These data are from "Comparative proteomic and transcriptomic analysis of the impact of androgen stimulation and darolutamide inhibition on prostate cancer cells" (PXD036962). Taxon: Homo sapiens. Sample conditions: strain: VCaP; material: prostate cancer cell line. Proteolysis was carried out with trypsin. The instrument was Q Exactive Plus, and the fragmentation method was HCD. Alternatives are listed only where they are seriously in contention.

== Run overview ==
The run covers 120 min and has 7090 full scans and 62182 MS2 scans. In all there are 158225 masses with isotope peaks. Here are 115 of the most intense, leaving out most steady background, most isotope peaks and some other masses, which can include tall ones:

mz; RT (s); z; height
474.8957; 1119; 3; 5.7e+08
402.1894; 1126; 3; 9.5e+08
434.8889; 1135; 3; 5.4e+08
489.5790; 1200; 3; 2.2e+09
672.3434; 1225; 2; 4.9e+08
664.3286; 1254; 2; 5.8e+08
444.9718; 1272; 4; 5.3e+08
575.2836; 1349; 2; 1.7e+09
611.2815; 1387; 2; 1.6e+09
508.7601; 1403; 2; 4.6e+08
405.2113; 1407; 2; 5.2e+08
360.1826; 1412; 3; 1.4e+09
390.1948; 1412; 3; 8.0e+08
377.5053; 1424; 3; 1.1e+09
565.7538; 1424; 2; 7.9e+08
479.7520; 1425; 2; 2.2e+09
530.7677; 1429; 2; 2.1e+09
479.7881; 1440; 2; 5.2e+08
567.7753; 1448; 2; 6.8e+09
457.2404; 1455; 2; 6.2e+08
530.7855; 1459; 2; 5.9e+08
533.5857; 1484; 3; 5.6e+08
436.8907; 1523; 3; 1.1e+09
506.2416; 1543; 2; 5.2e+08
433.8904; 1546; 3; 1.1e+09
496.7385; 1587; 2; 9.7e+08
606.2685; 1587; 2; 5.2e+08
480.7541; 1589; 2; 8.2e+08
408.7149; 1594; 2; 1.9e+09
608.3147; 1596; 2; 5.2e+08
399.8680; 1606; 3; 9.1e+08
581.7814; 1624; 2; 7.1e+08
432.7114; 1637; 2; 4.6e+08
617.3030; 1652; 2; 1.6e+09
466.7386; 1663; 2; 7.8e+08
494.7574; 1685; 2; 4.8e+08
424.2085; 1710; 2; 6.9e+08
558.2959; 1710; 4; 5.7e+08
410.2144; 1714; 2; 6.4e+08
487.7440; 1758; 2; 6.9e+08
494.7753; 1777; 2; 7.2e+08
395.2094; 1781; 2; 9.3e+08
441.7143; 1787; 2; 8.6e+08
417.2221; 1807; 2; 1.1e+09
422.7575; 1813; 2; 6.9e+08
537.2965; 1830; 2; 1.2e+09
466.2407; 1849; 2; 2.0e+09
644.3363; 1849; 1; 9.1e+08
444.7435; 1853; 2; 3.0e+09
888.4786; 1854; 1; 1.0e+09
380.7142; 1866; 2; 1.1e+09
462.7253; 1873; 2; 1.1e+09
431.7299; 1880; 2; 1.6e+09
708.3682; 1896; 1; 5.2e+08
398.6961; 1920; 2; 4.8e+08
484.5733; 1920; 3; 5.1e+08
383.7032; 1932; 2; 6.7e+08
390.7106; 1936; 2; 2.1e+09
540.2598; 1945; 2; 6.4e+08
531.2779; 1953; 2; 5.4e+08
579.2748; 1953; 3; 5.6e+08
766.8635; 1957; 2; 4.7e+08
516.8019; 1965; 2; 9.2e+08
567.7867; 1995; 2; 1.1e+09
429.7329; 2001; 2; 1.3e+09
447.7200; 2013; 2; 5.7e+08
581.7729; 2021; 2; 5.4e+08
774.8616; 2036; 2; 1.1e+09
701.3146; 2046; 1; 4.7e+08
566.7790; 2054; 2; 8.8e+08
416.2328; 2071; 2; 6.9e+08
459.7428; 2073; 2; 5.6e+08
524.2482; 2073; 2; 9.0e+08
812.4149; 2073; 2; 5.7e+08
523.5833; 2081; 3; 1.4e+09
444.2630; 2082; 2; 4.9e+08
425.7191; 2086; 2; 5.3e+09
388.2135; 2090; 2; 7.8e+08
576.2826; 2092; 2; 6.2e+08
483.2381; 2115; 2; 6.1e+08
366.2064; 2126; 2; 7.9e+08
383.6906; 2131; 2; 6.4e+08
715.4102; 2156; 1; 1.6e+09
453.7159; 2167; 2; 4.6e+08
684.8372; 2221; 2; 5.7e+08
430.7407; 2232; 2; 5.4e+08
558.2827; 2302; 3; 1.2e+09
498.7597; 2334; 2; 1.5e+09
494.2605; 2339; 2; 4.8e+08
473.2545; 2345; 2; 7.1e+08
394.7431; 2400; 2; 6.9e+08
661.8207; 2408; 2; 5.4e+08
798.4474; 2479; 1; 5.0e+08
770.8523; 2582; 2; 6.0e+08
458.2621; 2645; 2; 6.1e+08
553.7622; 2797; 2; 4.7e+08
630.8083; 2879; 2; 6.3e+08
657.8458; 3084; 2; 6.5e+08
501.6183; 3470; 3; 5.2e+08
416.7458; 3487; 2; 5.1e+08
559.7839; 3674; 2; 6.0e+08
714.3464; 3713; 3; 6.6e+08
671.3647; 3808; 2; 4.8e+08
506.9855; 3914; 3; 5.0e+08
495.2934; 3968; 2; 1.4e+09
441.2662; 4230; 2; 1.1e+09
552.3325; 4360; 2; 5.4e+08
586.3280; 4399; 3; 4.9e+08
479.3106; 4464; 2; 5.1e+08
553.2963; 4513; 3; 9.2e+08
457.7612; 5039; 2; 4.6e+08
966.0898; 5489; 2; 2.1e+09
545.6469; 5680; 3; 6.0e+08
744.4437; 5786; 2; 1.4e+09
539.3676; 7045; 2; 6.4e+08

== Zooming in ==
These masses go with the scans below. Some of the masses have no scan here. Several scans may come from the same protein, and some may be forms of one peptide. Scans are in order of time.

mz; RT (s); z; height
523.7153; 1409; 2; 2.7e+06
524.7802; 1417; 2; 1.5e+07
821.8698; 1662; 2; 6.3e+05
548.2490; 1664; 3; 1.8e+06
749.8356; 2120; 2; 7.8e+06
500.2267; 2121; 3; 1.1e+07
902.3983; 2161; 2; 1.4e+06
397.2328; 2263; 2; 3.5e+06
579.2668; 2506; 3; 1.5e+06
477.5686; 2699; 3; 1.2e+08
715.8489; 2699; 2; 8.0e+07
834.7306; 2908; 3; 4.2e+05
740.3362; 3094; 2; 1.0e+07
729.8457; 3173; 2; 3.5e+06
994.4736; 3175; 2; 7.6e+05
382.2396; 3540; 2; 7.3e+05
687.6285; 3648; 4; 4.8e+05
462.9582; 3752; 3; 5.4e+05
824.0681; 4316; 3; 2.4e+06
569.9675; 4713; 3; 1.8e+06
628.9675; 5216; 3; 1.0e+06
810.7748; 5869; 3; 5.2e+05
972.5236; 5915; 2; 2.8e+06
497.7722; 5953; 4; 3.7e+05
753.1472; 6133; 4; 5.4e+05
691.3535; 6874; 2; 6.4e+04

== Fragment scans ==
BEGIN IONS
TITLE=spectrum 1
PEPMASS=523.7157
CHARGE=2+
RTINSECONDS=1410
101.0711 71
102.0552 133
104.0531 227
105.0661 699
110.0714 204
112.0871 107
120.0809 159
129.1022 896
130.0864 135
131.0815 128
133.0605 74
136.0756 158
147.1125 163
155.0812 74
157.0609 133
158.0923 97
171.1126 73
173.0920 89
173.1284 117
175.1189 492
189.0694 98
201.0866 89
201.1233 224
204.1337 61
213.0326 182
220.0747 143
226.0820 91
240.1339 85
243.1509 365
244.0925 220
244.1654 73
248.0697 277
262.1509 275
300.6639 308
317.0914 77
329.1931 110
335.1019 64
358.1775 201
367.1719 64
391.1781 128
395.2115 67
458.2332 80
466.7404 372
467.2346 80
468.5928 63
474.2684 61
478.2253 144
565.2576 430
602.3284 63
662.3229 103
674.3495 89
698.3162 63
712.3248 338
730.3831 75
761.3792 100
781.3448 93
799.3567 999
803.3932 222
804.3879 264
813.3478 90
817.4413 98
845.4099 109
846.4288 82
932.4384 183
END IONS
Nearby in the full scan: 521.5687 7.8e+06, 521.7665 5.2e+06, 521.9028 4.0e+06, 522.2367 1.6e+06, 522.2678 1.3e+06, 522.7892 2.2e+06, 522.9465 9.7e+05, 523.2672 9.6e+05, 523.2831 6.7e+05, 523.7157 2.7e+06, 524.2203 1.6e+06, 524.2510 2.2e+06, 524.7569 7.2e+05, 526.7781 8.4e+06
Call: SC[+57.0215]SFSSESR
Reliability: very high, 99%
Protein: DENN domain-containing protein 4C (DENND4C, Q5VZ89)
Fragment ions: imm(E) 102.0552 | imm(R-NH3) 112.0871 | imm(F) 120.0809 | y1-NH3 158.0923 | y1 175.1189 | a2 220.0747 | b2 248.0697 | y2 262.1509 | b3-H2O 317.0914 | b3 335.1019 | y7-H2O 2+ 391.1781 | y4 478.2253 | y5 565.2576 | y6 712.3248 | y7-H2O 781.3448 | y7 799.3567

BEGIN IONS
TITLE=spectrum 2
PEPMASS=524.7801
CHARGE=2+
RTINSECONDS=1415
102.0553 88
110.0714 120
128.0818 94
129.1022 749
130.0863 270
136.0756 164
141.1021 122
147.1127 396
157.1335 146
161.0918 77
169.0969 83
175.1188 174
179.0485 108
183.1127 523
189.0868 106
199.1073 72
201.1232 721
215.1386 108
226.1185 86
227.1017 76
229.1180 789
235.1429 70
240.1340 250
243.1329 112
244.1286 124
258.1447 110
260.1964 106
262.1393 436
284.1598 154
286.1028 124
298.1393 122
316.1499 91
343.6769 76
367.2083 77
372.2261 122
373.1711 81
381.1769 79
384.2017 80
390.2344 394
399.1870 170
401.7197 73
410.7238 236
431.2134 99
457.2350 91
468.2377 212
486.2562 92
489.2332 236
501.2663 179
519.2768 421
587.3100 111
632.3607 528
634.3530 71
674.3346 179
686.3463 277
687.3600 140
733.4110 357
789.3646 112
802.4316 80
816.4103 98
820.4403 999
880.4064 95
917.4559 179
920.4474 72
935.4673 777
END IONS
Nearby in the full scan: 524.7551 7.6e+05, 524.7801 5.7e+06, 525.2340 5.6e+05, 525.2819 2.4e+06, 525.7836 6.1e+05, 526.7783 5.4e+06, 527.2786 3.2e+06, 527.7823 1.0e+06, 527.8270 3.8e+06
Call: LDSTLEKDK
Reliability: very high, 99%
Protein: Mitochondrial inner membrane m-AAA protease component AFG3L2 (AFG3L2, Q9Y4W6)
Fragment ions: imm(E) 102.0553 | y1-H2O 129.1022 | y1-NH3 130.0863 | y1 147.1127 | internal ST-CO 161.0918 | internal ST 189.0868 | a2 201.1232 | internal TL 215.1386 | b2 229.1180 | internal EK-H2O 240.1340 | internal LE 243.1329 | y2-H2O 244.1286 | internal EK 258.1447 | y2 262.1393 | b3-H2O 298.1393 | b3 316.1499 | y6 2+ 367.2083 | y3-H2O 372.2261 | internal EKD 373.1711 | y3 390.2344 | b4-H2O 399.1870 | y7-H2O 2+ 401.7197 | y7 2+ 410.7238 | internal STLE 431.2134 | y8 2+ 468.2377 | internal LEKD 486.2562 | y4-H2O 501.2663 | y4 519.2768 | y5 632.3607 | y6 733.4110 | y7-H2O 802.4316 | y7 820.4403 | y8-H2O 917.4559 | y8 935.4673

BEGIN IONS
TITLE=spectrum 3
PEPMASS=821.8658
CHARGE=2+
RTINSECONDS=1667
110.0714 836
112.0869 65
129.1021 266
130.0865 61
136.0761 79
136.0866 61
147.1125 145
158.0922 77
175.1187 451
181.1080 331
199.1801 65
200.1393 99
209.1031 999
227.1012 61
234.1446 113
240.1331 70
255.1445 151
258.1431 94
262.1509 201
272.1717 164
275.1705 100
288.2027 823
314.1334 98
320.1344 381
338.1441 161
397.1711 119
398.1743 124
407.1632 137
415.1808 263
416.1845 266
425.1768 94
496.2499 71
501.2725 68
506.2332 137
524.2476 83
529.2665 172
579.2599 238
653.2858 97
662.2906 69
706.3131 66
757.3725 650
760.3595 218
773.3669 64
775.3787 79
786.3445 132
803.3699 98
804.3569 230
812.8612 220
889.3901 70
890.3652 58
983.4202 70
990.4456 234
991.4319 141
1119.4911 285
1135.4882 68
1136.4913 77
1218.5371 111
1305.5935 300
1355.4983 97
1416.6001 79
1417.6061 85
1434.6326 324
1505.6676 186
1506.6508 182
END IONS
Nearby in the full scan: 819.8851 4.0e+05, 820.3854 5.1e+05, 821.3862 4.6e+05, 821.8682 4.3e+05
Call: HAESVETEGNGEDLR
Reliability: very high, 99%
Protein: RWD domain-containing protein 2A (RWDD2A, Q9UIY3)
Fragment ions: imm(H) 110.0714 | imm(R-NH3) 112.0869 | y1-NH3 158.0922 | y1 175.1187 | a2 181.1080 | b2 209.1031 | y2 288.2027 | b3-H2O 320.1344 | b3 338.1441 | b4-H2O 407.1632 | internal GEDL 415.1808 | b4 425.1768 | a5 496.2499 | b5-H2O 506.2332 | b5 524.2476 | b6 653.2858 | y7 760.3595 | precursor-H2O 2+ 812.8612 | y8 889.3901 | y9 990.4456 | y10 1119.4911 | y12 1305.5935 | y13-NH3 1417.6061 | y13 1434.6326 | y14 1505.6676

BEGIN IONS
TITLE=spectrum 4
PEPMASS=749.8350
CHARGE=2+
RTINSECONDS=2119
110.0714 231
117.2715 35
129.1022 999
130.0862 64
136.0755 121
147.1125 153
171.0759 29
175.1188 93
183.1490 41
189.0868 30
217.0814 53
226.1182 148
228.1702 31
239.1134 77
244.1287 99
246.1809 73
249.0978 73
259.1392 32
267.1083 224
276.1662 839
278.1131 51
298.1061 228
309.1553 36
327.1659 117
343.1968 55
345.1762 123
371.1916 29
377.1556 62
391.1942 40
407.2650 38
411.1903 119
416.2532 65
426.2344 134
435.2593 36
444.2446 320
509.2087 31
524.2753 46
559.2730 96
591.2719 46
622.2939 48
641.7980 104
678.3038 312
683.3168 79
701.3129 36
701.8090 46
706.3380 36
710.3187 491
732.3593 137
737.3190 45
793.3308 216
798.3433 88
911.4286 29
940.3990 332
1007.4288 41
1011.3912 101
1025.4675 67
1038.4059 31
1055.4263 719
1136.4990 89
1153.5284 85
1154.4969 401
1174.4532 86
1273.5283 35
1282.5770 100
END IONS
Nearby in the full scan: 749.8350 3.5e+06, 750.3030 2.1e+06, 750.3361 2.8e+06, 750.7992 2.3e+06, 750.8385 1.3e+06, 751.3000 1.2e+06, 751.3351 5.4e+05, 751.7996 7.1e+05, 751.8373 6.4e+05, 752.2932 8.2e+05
Call: TDKVDFDSAEDTR
Reliability: very high, 99%
Protein: DENN domain-containing protein 4C (DENND4C, Q5VZ89)
Fragment ions: y1 175.1188 | a2 189.0868 | b2 217.0814 | internal KV 228.1702 | internal DK 244.1287 | y2-NH3 259.1392 | y2 276.1662 | b3-H2O 327.1659 | internal DKV 343.1968 | b3 345.1762 | y3 391.1942 | b7 2+ 411.1903 | b4-H2O 426.2344 | b4 444.2446 | b5 559.2730 | y5 591.2719 | y11 2+ 641.7980 | y6 678.3038 | b6 706.3380 | y7 793.3308 | y8 940.3990 | y9-NH3 1038.4059 | y9 1055.4263 | y10 1154.4969

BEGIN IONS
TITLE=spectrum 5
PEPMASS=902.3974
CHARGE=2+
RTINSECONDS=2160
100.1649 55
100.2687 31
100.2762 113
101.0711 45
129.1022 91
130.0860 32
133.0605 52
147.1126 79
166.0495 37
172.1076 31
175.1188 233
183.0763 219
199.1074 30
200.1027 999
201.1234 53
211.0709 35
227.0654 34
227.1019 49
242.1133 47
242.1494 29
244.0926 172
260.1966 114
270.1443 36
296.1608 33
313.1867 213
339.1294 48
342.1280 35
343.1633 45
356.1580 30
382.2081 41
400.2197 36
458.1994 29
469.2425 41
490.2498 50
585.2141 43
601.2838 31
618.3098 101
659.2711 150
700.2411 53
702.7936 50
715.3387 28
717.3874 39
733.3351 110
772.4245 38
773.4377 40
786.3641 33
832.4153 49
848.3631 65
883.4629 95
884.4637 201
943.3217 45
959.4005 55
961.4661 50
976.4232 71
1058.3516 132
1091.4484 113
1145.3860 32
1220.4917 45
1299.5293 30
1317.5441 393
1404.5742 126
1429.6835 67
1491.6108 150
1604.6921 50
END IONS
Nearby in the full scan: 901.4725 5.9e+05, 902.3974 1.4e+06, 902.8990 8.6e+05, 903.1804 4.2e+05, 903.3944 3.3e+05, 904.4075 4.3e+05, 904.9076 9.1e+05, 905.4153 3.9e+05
Call: AQLSSPEDQDDQDDIK
Reliability: very high, 99%
Protein: Telomerase-binding protein EST1A (SMG6, Q86US8)
Fragment ions: imm(Q) 101.0711 | y1-H2O 129.1022 | y1-NH3 130.0860 | y1 147.1126 | a2 172.1076 | b2-NH3 183.0763 | internal PE-CO 199.1074 | b2 200.1027 | internal LS 201.1234 | internal PE 227.1019 | internal QL 242.1494 | internal DQ 244.0926 | y2 260.1966 | b3-NH3 296.1608 | b3 313.1867 | internal PED 342.1280 | b4-H2O 382.2081 | b4 400.2197 | b5-H2O 469.2425 | y4 490.2498 | internal PEDQD 585.2141 | y5-NH3 601.2838 | y5 618.3098 | y11 2+ 659.2711 | internal PEDQDD 700.2411 | y12 2+ 702.7936 | y6 733.3351 | y7 848.3631 | y8-NH3 959.4005 | y8 976.4232 | y9 1091.4484 | y10 1220.4917 | y11-H2O 1299.5293 | y11 1317.5441 | y12 1404.5742 | y13 1491.6108 | y14 1604.6921

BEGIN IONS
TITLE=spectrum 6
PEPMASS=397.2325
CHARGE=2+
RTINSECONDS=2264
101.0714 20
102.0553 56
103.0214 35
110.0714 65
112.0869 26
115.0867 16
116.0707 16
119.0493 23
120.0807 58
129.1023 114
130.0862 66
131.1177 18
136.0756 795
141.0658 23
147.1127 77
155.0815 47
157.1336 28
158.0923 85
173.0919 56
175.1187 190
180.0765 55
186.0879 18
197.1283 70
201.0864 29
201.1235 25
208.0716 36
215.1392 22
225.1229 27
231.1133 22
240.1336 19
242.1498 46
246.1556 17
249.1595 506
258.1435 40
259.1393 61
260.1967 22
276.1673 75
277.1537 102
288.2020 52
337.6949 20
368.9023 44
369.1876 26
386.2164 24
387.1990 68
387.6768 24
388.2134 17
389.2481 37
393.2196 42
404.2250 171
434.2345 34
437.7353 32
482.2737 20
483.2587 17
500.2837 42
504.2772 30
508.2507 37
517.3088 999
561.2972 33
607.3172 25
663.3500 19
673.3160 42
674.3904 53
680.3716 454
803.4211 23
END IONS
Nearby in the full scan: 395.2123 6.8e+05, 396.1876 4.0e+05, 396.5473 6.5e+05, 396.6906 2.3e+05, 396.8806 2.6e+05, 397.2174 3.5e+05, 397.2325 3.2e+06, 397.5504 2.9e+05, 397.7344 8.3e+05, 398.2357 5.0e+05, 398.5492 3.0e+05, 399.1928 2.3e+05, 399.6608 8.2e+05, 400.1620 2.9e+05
Call: unknown

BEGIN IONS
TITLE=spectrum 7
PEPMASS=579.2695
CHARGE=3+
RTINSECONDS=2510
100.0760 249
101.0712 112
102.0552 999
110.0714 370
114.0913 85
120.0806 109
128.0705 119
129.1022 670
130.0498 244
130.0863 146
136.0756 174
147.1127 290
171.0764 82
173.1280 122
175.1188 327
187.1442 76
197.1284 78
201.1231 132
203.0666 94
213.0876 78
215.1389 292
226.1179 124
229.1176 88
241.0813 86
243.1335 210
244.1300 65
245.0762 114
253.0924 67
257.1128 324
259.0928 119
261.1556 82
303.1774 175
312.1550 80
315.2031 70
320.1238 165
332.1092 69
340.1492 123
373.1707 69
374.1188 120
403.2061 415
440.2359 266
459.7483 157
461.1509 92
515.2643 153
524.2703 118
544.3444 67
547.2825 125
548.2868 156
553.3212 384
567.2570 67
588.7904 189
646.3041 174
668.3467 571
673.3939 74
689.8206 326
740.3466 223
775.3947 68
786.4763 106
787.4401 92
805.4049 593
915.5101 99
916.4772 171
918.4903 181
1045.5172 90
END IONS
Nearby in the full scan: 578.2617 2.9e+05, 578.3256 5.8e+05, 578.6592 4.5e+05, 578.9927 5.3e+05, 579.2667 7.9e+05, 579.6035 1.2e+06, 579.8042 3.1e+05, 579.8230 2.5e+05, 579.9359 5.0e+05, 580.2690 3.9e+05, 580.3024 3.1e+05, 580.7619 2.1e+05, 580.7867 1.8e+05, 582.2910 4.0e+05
Call: [+27.9949]-VETSDEEIHDLHQR
Reliability: high, 90%
Protein: Epoxide hydrolase 1 (EPHX1, P07099)
Fragment ions: a1 100.0760 | imm(Q) 101.0712 | imm(E) 102.0552 | imm(H) 110.0714 | b1 128.0705 | y1 175.1188 | internal SD 203.0666 | internal EI-CO 215.1389 | a2 229.1176 | internal EE-H2O 241.0813 | internal EI 243.1335 | internal DE 245.0762 | internal HD 253.0924 | b2 257.1128 | internal EE 259.0928 | y2 303.1774 | internal SDE 332.1092 | b3-H2O 340.1492 | internal DEE 374.1188 | y6 2+ 403.2061 | y3 440.2359 | y7 2+ 459.7483 | internal SDEE 461.1509 | y8-H2O 2+ 515.2643 | y8 2+ 524.2703 | y4 553.3212 | y9 2+ 588.7904 | y10 2+ 646.3041 | y5 668.3467 | y11 2+ 689.8206 | y12 2+ 740.3466 | y6 805.4049 | y7 918.4903

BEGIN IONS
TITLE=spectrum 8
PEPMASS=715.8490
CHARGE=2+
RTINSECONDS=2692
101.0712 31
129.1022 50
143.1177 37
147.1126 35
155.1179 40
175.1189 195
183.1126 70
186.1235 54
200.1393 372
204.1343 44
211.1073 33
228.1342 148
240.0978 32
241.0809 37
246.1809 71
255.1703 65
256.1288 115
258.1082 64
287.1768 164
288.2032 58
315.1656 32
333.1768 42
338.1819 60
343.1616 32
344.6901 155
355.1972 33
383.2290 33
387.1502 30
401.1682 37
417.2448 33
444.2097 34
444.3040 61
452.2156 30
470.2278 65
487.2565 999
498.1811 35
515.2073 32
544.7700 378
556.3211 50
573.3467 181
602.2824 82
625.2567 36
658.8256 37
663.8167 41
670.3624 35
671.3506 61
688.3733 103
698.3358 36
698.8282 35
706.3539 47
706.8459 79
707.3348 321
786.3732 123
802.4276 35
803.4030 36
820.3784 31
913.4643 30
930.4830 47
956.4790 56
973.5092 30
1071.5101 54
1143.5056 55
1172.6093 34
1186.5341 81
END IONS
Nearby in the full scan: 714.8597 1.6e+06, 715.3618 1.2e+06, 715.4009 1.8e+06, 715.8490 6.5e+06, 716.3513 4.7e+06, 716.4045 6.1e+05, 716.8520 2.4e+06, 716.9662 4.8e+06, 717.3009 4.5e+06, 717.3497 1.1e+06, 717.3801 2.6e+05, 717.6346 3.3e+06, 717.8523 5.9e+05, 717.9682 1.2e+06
Call: NLDDGIDDERLR
Reliability: very high, 99%
Protein: Polyadenylate-binding protein 1 (PABPC1, P11940) (or a close relative)
Fragment ions: y1 175.1189 | a2 200.1393 | b2-NH3 211.1073 | b2 228.1342 | y2 288.2032 | a3 315.1656 | b3 343.1616 | internal LDDG 401.1682 | y3 444.3040 | y8 2+ 487.2565 | b5-NH3 498.1811 | b5 515.2073 | y9 2+ 544.7700 | y4-NH3 556.3211 | y4 573.3467 | y10 2+ 602.2824 | y11 2+ 658.8256 | y5-H2O 670.3624 | y5-NH3 671.3506 | y5 688.3733 | precursor-H2O 2+ 706.8459 | precursor-NH3 2+ 707.3348 | y6-NH3 786.3732 | y6 803.4030 | y8-NH3 956.4790 | y8 973.5092 | y9-NH3 1071.5101 | y10-NH3 1186.5341

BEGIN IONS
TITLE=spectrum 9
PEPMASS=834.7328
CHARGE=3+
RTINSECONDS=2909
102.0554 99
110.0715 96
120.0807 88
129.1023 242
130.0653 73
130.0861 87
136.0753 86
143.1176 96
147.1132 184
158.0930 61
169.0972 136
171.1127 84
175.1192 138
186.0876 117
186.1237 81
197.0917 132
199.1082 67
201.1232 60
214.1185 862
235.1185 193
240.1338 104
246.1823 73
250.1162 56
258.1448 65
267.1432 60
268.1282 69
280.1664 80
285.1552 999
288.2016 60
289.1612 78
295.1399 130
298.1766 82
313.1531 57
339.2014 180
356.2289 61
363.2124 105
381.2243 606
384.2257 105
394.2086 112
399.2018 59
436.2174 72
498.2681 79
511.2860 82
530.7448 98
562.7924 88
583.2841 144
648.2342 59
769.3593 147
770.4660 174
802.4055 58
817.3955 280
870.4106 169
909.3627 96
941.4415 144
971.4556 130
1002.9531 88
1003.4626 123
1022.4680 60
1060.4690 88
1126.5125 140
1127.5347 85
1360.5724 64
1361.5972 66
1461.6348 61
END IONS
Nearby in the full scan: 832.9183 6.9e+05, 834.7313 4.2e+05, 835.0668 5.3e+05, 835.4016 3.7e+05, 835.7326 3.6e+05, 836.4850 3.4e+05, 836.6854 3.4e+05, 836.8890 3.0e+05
Call: VNAVNPTVVM[+15.9949]TSM[+15.9949]GQATWSDPHK
Reliability: very high, 99%
Protein: L-xylulose reductase (DCXR, Q7Z4W1)
Fragment ions: imm(H) 110.0715 | y1-H2O 129.1023 | y1-NH3 130.0861 | internal AV-CO 143.1176 | y1 147.1132 | internal NA-CO 158.0930 | internal AV 171.1127 | internal NA 186.0876 | a2 186.1237 | b2-NH3 197.0917 | internal PT 199.1082 | internal TV 201.1232 | b2 214.1185 | internal PH 235.1185 | b3-H2O 267.1432 | b3-NH3 268.1282 | internal PTV-H2O 280.1664 | b3 285.1552 | internal PTV 298.1766 | a4 356.2289 | y3-H2O 363.2124 | y3 381.2243 | b4 384.2257 | b5 498.2681 | y5 583.2841 | y6 769.3593 | y7 870.4106 | y8 941.4415 | y18 2+ 1002.9531 | y18 2+ isotope 1003.4626 | y10 1126.5125 | y12 1360.5724 | y13 1461.6348

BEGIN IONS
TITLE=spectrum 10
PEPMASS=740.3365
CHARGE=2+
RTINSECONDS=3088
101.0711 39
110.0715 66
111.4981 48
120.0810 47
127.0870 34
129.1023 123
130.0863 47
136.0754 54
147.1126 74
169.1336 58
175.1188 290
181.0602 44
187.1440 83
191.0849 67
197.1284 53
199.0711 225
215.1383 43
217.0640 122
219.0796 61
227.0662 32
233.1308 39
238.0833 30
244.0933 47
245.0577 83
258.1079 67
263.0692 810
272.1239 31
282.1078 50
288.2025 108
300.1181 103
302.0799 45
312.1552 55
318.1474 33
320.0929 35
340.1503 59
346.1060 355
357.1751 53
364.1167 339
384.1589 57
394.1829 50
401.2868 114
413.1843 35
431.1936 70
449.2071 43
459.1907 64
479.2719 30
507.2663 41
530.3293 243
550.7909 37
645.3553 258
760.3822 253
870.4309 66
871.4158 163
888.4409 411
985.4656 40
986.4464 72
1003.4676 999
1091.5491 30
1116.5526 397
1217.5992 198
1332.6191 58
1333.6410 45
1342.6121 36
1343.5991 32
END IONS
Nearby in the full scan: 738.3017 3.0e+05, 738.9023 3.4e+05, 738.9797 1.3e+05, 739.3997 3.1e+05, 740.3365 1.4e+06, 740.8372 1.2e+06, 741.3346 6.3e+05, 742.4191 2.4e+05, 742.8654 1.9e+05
Call: M[+15.9949]DTIDQDDELIR
Reliability: very high, 99%
Protein: Ubiquitin carboxyl-terminal hydrolase 9X (USP9X, Q93008)
Fragment ions: imm(Q) 101.0711 | y1 175.1188 | internal TI-CO 187.1440 | internal TI-H2O 197.1284 | b2-CH4SO 199.0711 | internal TI 215.1383 | internal DQ 244.0933 | b2-H2O 245.0577 | b2 263.0692 | y2 288.2025 | b3-CH4SO 300.1181 | b3-H2O 346.1060 | internal IDQ 357.1751 | b3 364.1167 | y3 401.2868 | b4-H2O 459.1907 | y4 530.3293 | y5 645.3553 | y6 760.3822 | y7-H2O 870.4309 | y7-NH3 871.4158 | y7 888.4409 | y8-H2O 985.4656 | y8-NH3 986.4464 | y8 1003.4676 | y9 1116.5526 | y10 1217.5992 | y11 1332.6191

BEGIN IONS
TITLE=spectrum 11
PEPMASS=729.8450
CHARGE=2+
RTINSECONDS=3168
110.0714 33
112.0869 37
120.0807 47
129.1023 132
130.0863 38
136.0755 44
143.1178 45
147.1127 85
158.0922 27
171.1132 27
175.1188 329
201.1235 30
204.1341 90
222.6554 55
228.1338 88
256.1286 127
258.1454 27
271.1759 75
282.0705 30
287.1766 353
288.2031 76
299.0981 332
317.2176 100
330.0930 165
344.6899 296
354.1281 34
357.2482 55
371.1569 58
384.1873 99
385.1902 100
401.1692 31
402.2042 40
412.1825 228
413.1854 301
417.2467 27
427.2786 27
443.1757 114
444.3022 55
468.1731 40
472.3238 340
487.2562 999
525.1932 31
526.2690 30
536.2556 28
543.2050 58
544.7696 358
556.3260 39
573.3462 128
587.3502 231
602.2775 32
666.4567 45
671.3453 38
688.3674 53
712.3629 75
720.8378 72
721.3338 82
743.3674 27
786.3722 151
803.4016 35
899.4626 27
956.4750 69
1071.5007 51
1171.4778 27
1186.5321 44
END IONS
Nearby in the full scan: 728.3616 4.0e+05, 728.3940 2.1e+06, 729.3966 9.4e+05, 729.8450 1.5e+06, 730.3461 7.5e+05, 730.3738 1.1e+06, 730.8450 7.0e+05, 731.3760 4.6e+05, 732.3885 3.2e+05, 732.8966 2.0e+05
Against scan 8, this peptide measures about 27.99 Da heavier. The peaks in common include scan 8's y2, y3, y4, y5, y6, y8 2+, y9 2+ and y10 2+. Moved by the same mass: scan 8's b2 to 256.1286, b3 to 371.1569, b5 to 543.2050.
Call: [+27.9949]-NLDDGIDDERLR
Reliability: high, 85%
Protein: Polyadenylate-binding protein 1 (PABPC1, P11940) (or a close relative)
Fragment ions: imm(R-NH3) 112.0869 | internal GI-CO 143.1178 | y1-NH3 158.0922 | internal GI 171.1132 | y1 175.1188 | a2 228.1338 | b2 256.1286 | y2-NH3 271.1759 | y2 288.2031 | b3-NH3 354.1281 | b3 371.1569 | internal LDDG 401.1692 | y6 2+ 402.2042 | y3-NH3 427.2786 | y3 444.3022 | b4-H2O 468.1731 | y8 2+ 487.2562 | b5-H2O 525.1932 | y9-NH3 2+ 536.2556 | b5 543.2050 | y9 2+ 544.7696 | y4-NH3 556.3260 | y4 573.3462 | y10 2+ 602.2775 | y5-NH3 671.3453 | y5 688.3674 | precursor-H2O 2+ 720.8378 | precursor-NH3 2+ 721.3338 | y6-NH3 786.3722 | y6 803.4016 | y7-NH3 899.4626 | y8-NH3 956.4750 | y9-NH3 1071.5007 | b10 1171.4778 | y10-NH3 1186.5321

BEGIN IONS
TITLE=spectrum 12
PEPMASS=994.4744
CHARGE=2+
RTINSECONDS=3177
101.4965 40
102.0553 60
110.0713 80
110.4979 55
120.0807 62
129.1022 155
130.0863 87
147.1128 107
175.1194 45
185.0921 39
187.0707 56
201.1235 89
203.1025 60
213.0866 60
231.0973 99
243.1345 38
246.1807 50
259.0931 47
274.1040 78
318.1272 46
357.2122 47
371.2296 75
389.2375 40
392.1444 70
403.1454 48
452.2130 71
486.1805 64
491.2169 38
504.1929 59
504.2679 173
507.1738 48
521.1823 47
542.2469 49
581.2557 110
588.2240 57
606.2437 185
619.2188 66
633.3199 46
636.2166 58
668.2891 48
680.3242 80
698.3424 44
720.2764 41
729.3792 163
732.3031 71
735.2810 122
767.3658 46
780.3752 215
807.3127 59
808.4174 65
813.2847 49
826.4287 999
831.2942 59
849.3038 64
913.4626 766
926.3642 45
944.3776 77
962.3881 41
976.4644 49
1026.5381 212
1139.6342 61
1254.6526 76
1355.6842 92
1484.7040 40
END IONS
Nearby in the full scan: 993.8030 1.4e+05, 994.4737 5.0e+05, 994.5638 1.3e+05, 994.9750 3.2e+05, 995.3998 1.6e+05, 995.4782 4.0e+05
Call: TESGEETDLISPPQEEVK
Reliability: very high, 99%
Protein: Trans-Golgi network integral membrane protein 2 (TGOLN2, O43493)
Fragment ions: imm(E) 102.0553 | y1-H2O 129.1022 | y1-NH3 130.0863 | y1 147.1128 | internal SP 185.0921 | internal GE 187.0707 | internal IS 201.1235 | a2 203.1025 | b2-H2O 213.0866 | b2 231.0973 | y2 246.1807 | internal EE 259.0931 | internal ESG 274.1040 | b3 318.1272 | y3-H2O 357.2122 | internal ESGE 403.1454 | internal PPQE 452.2130 | b5-H2O 486.1805 | b5 504.1929 | y4 504.2679 | internal PPQEE 581.2557 | internal PPQEEV 680.3242 | y6 729.3792 | y7-H2O 808.4174 | y7 826.4287 | b8-H2O 831.2942 | b8 849.3038 | y8 913.4626 | b9-H2O 944.3776 | b9 962.3881 | y9 1026.5381 | y10 1139.6342 | y11 1254.6526 | y12 1355.6842 | b14 1484.7040

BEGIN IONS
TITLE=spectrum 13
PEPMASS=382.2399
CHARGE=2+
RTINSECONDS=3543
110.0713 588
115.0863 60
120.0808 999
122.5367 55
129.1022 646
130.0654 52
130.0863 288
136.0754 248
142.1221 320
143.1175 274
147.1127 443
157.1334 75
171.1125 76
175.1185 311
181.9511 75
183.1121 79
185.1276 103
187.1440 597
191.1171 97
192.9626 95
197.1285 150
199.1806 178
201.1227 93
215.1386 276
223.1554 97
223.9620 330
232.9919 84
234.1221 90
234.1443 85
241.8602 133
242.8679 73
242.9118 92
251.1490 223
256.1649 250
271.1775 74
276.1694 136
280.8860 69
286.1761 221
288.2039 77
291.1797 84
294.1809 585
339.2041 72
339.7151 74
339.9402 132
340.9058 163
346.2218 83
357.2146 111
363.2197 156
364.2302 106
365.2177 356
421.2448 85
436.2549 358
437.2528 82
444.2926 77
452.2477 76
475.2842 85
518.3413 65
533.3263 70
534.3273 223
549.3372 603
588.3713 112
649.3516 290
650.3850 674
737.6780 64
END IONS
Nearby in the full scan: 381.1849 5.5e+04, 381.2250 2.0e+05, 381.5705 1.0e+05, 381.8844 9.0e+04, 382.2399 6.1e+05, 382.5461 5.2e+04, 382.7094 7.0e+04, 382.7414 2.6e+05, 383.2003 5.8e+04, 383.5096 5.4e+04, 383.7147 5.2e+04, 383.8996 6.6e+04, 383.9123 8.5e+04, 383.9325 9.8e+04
Call: ITLAAFK
Reliability: very high, 99%
Protein: Ubiquitin carboxyl-terminal hydrolase 47 (USP47, Q96K76) (or a close relative)
Fragment ions: imm(F) 120.0808 | y1-H2O 129.1022 | y1-NH3 130.0863 | y1 147.1127 | internal LA-CO 157.1334 | internal LA 185.1276 | a2 187.1440 | b2-H2O 197.1285 | b2 215.1386 | internal LAA 256.1649 | y2-H2O 276.1694 | internal TLA 286.1761 | y2 294.1809 | internal TLAA 357.2146 | y3 365.2177 | y4 436.2549 | y5 549.3372 | y6 650.3850

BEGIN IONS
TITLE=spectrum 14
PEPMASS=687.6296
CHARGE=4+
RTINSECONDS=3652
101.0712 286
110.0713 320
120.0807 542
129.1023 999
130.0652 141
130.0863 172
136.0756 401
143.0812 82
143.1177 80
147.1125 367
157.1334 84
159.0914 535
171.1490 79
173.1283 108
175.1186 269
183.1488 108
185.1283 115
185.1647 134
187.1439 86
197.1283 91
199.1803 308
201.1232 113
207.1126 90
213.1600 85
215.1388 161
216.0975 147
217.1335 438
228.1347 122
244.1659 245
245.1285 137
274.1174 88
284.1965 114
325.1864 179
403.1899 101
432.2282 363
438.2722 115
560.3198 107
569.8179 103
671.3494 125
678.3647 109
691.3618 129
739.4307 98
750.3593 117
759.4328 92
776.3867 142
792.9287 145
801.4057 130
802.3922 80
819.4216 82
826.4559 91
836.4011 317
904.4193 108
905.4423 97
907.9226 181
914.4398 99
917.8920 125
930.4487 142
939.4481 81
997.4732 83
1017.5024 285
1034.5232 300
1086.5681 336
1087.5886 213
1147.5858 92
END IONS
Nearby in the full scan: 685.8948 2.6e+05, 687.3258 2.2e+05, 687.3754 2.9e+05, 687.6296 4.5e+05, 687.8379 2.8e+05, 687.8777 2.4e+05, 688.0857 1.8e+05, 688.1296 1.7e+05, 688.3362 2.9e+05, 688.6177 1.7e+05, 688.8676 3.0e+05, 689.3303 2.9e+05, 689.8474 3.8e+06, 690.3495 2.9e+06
Call: QSIQHNNVLKPINLLSQQMKPGMK isolated at M+1
Reliability: high, 85%
Protein: DENN domain-containing protein 4C (DENND4C, Q5VZ89)
Fragment ions: a1 101.0712 | imm(H) 110.0713 | y1-H2O 129.1023 | y1-NH3 130.0863 | y1 147.1125 | b2 216.0975 | internal PIN 325.1864 | b7-NH3 2+ 403.1899 | y4 432.2282 | internal PINL 438.2722 | y5 560.3198 | b12-NH3 2+ 678.3647 | y6 691.3618 | y14 2+ 792.9287 | y7-NH3 802.3922 | y7 819.4216 | b8-NH3 904.4193 | y8-NH3 930.4487 | b9-NH3 1017.5024 | b9 1034.5232 | y10 1147.5858

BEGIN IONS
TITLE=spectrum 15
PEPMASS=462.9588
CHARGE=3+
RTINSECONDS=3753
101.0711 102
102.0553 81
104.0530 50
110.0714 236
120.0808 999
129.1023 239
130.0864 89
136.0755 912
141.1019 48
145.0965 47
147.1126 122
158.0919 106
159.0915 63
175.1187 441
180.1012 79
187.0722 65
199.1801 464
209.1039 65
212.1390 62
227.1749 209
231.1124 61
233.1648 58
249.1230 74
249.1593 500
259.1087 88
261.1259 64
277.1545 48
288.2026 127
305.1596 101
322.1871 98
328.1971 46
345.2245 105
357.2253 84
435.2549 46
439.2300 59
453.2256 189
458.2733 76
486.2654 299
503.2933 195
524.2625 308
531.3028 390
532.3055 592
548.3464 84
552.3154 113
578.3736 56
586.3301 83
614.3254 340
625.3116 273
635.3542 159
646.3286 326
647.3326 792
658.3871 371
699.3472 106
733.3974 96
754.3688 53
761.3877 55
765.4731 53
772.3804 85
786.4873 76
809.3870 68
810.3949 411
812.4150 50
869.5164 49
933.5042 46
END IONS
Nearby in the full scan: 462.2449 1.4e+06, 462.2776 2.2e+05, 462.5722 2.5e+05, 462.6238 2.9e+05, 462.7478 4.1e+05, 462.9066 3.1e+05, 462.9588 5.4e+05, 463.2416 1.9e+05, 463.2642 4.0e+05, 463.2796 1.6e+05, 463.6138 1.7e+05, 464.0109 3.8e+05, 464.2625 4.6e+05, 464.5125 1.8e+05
Call: ILLLM[+15.9949]KPSVLSR isolated at M+1
Reliability: moderate, 75%
Protein: Golgi-specific brefeldin A-resistance guanine nucleotide exchange factor 1 (GBF1, Q92538), if the peptide is right
Fragment ions: imm(M) 104.0530 | y1-NH3 158.0919 | y1 175.1187 | a2 199.1801 | b2 227.1749 | y3-H2O 357.2253 | y6 658.3871 | y7 786.4873 | y8-CH4SO 869.5164

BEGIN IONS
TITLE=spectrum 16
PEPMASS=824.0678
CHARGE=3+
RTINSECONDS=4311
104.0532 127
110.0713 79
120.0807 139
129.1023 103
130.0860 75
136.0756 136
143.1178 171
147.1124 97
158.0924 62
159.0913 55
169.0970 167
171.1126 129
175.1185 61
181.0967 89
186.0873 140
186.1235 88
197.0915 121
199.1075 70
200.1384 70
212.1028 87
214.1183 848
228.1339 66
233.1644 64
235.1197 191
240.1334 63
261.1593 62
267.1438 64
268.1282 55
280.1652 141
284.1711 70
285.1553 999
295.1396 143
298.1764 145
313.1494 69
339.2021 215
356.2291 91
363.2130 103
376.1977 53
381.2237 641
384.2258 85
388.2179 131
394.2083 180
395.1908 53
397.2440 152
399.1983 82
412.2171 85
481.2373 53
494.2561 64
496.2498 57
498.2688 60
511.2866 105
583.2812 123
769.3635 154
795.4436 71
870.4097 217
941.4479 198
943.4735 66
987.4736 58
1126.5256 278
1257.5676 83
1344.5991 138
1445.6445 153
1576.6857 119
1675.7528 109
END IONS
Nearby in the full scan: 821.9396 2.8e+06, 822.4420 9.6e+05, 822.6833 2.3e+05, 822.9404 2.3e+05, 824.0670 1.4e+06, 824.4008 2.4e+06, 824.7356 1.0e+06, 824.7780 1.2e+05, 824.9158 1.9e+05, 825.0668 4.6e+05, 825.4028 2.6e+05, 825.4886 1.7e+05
Compared with scan 9, this peptide measures about 31.99 Da lighter. Shared peaks include scan 9's b5, y1, y3, y5, y6, y7, y8 and y10.
Call: VNAVNPTVVMTSMGQATWSDPHK
Reliability: very high, 99%
Protein: L-xylulose reductase (DCXR, Q7Z4W1)
Fragment ions: imm(M) 104.0532 | imm(H) 110.0713 | y1-H2O 129.1023 | y1-NH3 130.0860 | internal AV-CO 143.1178 | y1 147.1124 | internal NA-CO 158.0924 | imm(W) 159.0913 | internal AV 171.1126 | internal PT-H2O 181.0967 | internal NA 186.0873 | a2 186.1235 | b2-NH3 197.0915 | internal PT 199.1075 | internal NP 212.1028 | b2 214.1183 | internal PH 235.1197 | b3-H2O 267.1438 | b3-NH3 268.1282 | internal PTV-H2O 280.1652 | y2 284.1711 | b3 285.1553 | internal NPT-H2O 295.1396 | internal PTV 298.1764 | internal NPT 313.1494 | a4 356.2291 | y3-H2O 363.2130 | y3 381.2237 | b4 384.2258 | internal PTVV 397.2440 | internal NAVN 399.1983 | internal VNPT 412.2171 | b5-NH3 481.2373 | y4 496.2498 | b5 498.2688 | y5 583.2812 | y6 769.3635 | y7 870.4097 | y8 941.4479 | y10 1126.5256 | y11 1257.5676 | y12 1344.5991 | y13 1445.6445 | y14 1576.6857 | y15 1675.7528

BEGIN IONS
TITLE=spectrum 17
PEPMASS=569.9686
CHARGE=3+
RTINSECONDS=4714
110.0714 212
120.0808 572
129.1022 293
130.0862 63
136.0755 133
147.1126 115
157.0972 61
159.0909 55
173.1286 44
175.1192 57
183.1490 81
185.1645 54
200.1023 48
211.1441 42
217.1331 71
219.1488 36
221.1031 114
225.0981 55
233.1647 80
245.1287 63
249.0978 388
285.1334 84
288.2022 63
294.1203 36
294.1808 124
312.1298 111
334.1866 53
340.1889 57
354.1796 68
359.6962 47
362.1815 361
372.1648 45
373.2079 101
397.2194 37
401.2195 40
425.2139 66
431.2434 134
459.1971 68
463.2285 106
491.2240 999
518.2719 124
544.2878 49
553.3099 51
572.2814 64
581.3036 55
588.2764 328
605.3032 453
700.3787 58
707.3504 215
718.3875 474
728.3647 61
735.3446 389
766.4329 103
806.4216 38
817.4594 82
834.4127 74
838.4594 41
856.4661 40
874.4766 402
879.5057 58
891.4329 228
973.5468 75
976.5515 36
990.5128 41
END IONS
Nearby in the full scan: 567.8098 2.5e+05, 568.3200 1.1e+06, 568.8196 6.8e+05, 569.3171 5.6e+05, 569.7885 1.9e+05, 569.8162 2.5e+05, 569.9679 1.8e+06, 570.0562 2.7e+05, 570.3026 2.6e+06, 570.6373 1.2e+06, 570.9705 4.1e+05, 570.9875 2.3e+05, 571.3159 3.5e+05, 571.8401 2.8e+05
Call: [-17.0265]-QHLEPFVGVLSSHFK
Reliability: very high, 99%
Protein: Ubiquitin carboxyl-terminal hydrolase 47 (USP47, Q96K76)
Fragment ions: imm(H) 110.0714 | imm(F) 120.0808 | y1-H2O 129.1022 | y1-NH3 130.0862 | y1 147.1126 | internal VG 157.0972 | internal PF-CO 217.1331 | a2 221.1031 | internal SH 225.0981 | internal PF 245.1287 | b2 249.0978 | internal HF 285.1334 | internal SSH-H2O 294.1203 | y2 294.1808 | internal SSH 312.1298 | a3 334.1866 | internal LEP 340.1889 | y6 2+ 359.6962 | b3 362.1815 | internal SHF 372.1648 | internal PFVG 401.2195 | internal LSSH 425.2139 | y3 431.2434 | internal SSHF 459.1971 | a4 463.2285 | b4 491.2240 | y4 518.2719 | b5 588.2764 | y5 605.3032 | y6-H2O 700.3787 | a6 707.3504 | y6 718.3875 | b6 735.3446 | a7 806.4216 | y7 817.4594 | b7 834.4127 | y8-H2O 856.4661 | y8 874.4766 | b8 891.4329 | y9 973.5468

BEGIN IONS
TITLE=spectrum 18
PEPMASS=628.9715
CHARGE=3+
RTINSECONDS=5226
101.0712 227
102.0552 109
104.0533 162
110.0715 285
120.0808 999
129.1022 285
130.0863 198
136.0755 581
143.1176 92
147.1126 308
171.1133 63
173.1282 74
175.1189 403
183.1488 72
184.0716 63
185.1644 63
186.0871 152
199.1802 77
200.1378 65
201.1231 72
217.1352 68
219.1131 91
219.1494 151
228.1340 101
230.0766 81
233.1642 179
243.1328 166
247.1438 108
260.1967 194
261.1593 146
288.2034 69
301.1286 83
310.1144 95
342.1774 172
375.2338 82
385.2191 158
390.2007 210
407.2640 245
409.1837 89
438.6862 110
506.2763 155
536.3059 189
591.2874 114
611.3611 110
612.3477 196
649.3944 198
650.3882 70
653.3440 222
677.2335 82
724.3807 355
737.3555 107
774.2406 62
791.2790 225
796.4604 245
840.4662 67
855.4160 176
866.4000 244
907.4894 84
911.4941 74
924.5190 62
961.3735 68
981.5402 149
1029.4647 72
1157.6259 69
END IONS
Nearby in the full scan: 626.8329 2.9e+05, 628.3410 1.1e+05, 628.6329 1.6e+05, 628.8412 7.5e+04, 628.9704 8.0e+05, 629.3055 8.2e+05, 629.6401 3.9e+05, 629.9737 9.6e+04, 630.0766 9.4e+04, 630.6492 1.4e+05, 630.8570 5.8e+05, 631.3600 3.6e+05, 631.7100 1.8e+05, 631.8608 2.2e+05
Call: NDYHM[+15.9949]NLGQFLEFLK
Reliability: very high, 99%
Protein: RWD domain-containing protein 2A (RWDD2A, Q9UIY3)
Fragment ions: imm(Q) 101.0712 | imm(E) 102.0552 | imm(M) 104.0533 | imm(H) 110.0715 | imm(F) 120.0808 | y1-H2O 129.1022 | y1-NH3 130.0863 | imm(Y) 136.0755 | internal LG-CO 143.1176 | y1 147.1126 | internal LG 171.1133 | internal GQ 186.0871 | internal NL-CO 200.1378 | internal NL 228.1340 | b2 230.0766 | internal FL-CO 233.1642 | internal LE 243.1328 | y2 260.1967 | internal FL 261.1593 | internal YH 301.1286 | internal FLE 390.2007 | y3 407.2640 | y4 536.3059 | y5 649.3944 | b5 677.2335 | b6 791.2790 | y6 796.4604 | y7-NH3 907.4894 | y7 924.5190 | b8 961.3735 | y8 981.5402

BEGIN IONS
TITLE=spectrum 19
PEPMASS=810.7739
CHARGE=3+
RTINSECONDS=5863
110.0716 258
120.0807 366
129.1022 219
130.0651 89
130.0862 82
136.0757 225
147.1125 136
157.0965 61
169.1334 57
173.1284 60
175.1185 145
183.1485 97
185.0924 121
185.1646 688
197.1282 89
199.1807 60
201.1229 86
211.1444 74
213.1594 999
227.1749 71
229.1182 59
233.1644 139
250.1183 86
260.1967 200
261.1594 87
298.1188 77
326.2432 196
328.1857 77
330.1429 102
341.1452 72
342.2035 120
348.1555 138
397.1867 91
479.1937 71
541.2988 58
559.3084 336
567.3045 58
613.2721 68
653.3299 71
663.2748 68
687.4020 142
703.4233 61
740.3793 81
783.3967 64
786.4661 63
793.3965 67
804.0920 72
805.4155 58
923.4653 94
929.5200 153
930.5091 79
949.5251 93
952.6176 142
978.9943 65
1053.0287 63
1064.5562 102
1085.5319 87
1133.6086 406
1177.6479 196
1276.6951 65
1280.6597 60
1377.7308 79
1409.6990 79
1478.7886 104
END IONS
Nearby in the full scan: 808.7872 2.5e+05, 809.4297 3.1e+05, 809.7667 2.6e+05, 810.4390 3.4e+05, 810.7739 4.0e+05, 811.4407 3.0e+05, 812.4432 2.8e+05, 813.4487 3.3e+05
Call: VLIFPSYMTTVIDYVKPSDLK isolated at M+1
Reliability: very high, 99%
Protein: CDK5 and ABL1 enzyme substrate 1 (CABLES1, Q8TDN4)
Fragment ions: imm(F) 120.0807 | y1-H2O 129.1022 | y1-NH3 130.0862 | imm(Y) 136.0757 | y1 147.1125 | internal PS-CO 157.0965 | internal TV-CO 173.1284 | internal PS 185.0924 | a2 185.1646 | internal LI-CO 199.1807 | internal TV 201.1229 | b2 213.1594 | internal LI 227.1749 | internal ID 229.1182 | internal IF-CO 233.1644 | y2 260.1967 | internal IF 261.1594 | b3 326.2432 | internal VID 328.1857 | internal PSY-H2O 330.1429 | internal PSY 348.1555 | internal PSYM 479.1937 | y5-H2O 541.2988 | y5 559.3084 | y6 687.4020 | y7 786.4661 | y14 2+ 805.4155 | y8 949.5251 | y17 2+ 978.9943 | y9 1064.5562 | b20-NH3 2+ 1133.6086 | y10 1177.6479 | y11 1276.6951 | y13 1478.7886

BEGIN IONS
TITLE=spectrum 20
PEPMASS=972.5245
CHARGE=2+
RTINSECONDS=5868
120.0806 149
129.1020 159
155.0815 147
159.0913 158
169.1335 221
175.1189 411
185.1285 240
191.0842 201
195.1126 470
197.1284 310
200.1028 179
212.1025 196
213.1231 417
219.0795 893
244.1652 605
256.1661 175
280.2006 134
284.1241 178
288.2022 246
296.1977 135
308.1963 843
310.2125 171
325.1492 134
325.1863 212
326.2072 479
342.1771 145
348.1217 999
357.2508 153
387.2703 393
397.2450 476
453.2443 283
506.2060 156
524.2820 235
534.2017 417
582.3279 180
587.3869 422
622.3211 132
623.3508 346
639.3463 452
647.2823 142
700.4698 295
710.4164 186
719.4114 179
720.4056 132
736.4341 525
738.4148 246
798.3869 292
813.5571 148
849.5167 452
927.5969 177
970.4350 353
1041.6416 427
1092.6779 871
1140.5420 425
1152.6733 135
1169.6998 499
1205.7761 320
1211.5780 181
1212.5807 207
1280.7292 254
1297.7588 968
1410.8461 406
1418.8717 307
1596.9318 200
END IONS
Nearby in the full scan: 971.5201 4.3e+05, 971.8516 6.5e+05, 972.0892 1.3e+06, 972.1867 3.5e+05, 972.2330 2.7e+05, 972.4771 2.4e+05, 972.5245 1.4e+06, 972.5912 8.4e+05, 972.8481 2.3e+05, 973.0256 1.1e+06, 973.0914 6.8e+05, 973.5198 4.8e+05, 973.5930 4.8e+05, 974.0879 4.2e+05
Call: M[+15.9949]AEWIQQNNILSIVLR
Reliability: very high, 99%
Protein: Ubiquitin carboxyl-terminal hydrolase 9X (USP9X, Q93008)
Fragment ions: b2-CH4SO 155.0815 | imm(W) 159.0913 | y1 175.1189 | a2 191.0842 | b2 219.0795 | b3-CH4SO 284.1241 | y2 288.2022 | internal NNI 342.1771 | b3 348.1217 | y3 387.2703 | a4 506.2060 | b4 534.2017 | y5 587.3869 | b5 647.2823 | y6 700.4698 | y7 813.5571 | y8 927.5969 | y9 1041.6416 | y10-NH3 1152.6733 | y10 1169.6998 | y11-NH3 1280.7292 | y11 1297.7588 | y12 1410.8461 | y13 1596.9318

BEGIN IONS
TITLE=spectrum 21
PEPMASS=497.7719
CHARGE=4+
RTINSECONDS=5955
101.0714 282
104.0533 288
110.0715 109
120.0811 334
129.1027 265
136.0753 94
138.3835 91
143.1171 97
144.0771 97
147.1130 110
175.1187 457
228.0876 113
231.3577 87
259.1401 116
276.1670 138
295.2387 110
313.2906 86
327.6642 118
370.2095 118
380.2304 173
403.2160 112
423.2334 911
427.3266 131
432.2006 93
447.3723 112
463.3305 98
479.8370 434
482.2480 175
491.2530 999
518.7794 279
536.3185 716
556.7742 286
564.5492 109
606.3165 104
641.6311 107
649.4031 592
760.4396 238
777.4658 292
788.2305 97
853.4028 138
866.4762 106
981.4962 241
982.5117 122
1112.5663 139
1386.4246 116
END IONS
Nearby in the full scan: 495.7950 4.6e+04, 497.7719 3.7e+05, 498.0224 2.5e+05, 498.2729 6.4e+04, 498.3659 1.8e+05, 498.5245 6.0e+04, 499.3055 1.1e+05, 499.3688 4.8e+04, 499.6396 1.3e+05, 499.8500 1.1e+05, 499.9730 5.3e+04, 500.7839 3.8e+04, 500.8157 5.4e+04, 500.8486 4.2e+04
Call: KSAEHTLVDMVQLLFTR
Reliability: very high, 99%
Protein: Golgi-specific brefeldin A-resistance guanine nucleotide exchange factor 1 (GBF1, Q92538)
Fragment ions: imm(Q) 101.0714 | imm(M) 104.0533 | imm(H) 110.0715 | imm(F) 120.0811 | y1 175.1187 | y2-NH3 259.1401 | y2 276.1670 | b6 2+ 327.6642 | y6-H2O 2+ 380.2304 | y3 423.2334 | b9-H2O 2+ 482.2480 | b9 2+ 491.2530 | y4 536.3185 | b10 2+ 556.7742 | y5 649.4031 | y6-NH3 760.4396 | y6 777.4658 | b8 866.4762 | b9 981.4962

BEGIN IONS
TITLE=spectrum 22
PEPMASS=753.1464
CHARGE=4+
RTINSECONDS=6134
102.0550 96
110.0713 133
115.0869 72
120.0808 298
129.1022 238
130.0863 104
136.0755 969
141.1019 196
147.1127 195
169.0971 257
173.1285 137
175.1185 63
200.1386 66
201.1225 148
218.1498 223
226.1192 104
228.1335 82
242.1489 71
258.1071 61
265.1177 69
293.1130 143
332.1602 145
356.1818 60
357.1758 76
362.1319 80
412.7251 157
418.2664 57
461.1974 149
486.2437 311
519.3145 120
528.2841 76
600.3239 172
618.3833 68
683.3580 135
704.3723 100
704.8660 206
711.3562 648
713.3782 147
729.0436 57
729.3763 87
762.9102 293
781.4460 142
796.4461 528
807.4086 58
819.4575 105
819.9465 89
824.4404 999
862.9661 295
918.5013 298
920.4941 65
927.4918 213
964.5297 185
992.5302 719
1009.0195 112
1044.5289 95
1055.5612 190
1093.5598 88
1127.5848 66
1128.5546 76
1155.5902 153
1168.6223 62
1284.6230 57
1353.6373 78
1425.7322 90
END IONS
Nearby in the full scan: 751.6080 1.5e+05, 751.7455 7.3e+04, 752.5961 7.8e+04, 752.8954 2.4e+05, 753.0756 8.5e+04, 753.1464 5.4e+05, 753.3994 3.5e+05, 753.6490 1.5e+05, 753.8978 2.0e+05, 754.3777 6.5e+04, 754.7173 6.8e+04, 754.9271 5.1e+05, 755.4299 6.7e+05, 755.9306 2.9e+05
Call: not identified

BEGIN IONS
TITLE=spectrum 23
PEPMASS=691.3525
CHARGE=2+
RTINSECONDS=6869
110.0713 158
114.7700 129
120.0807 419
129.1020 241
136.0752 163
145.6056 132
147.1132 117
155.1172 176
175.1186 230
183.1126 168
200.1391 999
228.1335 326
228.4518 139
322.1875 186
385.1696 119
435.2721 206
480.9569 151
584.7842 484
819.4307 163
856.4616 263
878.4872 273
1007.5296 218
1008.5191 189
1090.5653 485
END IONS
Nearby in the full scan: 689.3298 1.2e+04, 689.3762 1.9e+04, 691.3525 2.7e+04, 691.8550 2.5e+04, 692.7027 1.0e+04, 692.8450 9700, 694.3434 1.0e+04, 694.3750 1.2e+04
Call: NIM[+15.9949]EAMLQLFR
Reliability: very high, 99%
Protein: Golgi-specific brefeldin A-resistance guanine nucleotide exchange factor 1 (GBF1, Q92538)
Fragment ions: imm(F) 120.0807 | y1 175.1186 | a2 200.1391 | b2 228.1335 | y2 322.1875 | y3 435.2721 | y7 878.4872 | y8 1007.5296 | y9-CH4SO 1090.5653

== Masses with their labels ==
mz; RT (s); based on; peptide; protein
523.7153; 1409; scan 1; SC[+57.0215]SFSSESR; DENND4C
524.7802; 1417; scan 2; LDSTLEKDK; AFG3L2
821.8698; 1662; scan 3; HAESVETEGNGEDLR; RWDD2A
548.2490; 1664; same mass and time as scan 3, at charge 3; HAESVETEGNGEDLR; RWDD2A
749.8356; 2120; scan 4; TDKVDFDSAEDTR; DENND4C
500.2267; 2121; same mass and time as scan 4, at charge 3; TDKVDFDSAEDTR; DENND4C
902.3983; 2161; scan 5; AQLSSPEDQDDQDDIK; SMG6
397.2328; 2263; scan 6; unlabelled; -
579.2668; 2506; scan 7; [+27.9949]-VETSDEEIHDLHQR; EPHX1
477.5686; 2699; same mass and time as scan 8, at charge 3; NLDDGIDDERLR; PABPC1 (or a close relative)
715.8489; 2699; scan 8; NLDDGIDDERLR; PABPC1 (or a close relative)
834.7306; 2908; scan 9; VNAVNPTVVM[+15.9949]TSM[+15.9949]GQATWSDPHK; DCXR
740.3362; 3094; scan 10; M[+15.9949]DTIDQDDELIR; USP9X
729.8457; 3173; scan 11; [+27.9949]-NLDDGIDDERLR; PABPC1 (or a close relative)
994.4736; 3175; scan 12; TESGEETDLISPPQEEVK; TGOLN2
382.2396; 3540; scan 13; ITLAAFK; USP47 (or a close relative)
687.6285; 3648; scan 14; QSIQHNNVLKPINLLSQQMKPGMK isolated at M+1; DENND4C
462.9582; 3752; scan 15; ILLLM[+15.9949]KPSVLSR isolated at M+1 (uncertain); GBF1, if the peptide is right
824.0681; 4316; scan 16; VNAVNPTVVMTSMGQATWSDPHK; DCXR
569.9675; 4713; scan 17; [-17.0265]-QHLEPFVGVLSSHFK; USP47
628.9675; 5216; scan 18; NDYHM[+15.9949]NLGQFLEFLK; RWDD2A
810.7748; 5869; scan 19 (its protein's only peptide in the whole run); VLIFPSYMTTVIDYVKPSDLK isolated at M+1; CABLES1 (rests on one peptide)
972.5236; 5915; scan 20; M[+15.9949]AEWIQQNNILSIVLR; USP9X
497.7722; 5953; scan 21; KSAEHTLVDMVQLLFTR; GBF1
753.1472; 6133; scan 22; unlabelled; -
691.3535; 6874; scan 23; NIM[+15.9949]EAMLQLFR; GBF1

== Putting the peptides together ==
- Scans 1, 4 and 14: 3 peptides of DENN domain-containing protein 4C (DENND4C, Q5VZ89). These scans cover residues 661-673, 1044-1052 and 1817-1840 of its 1909 residues.
- Scans 3 and 18: 2 peptides of RWD domain-containing protein 2A (RWDD2A, Q9UIY3). These scans cover residues 223-237 and 257-271 of its 292 residues.
- Scans 10 and 20: 2 peptides of Ubiquitin carboxyl-terminal hydrolase 9X (USP9X, Q93008). These scans cover residues 386-401 and 1956-1967 of its 2554 residues.
- Scans 13 and 17: 2 peptides of Ubiquitin carboxyl-terminal hydrolase 47 (USP47, Q96K76). These scans cover residues 1060-1081 of its 1375 residues. 1 of the peptides could also come from a close relative.
- Scans 21 and 23: 2 peptides of Golgi-specific brefeldin A-resistance guanine nucleotide exchange factor 1 (GBF1, Q92538). These scans cover residues 179-195 and 1030-1040 of its 1860 residues. Scan 15 may belong here too.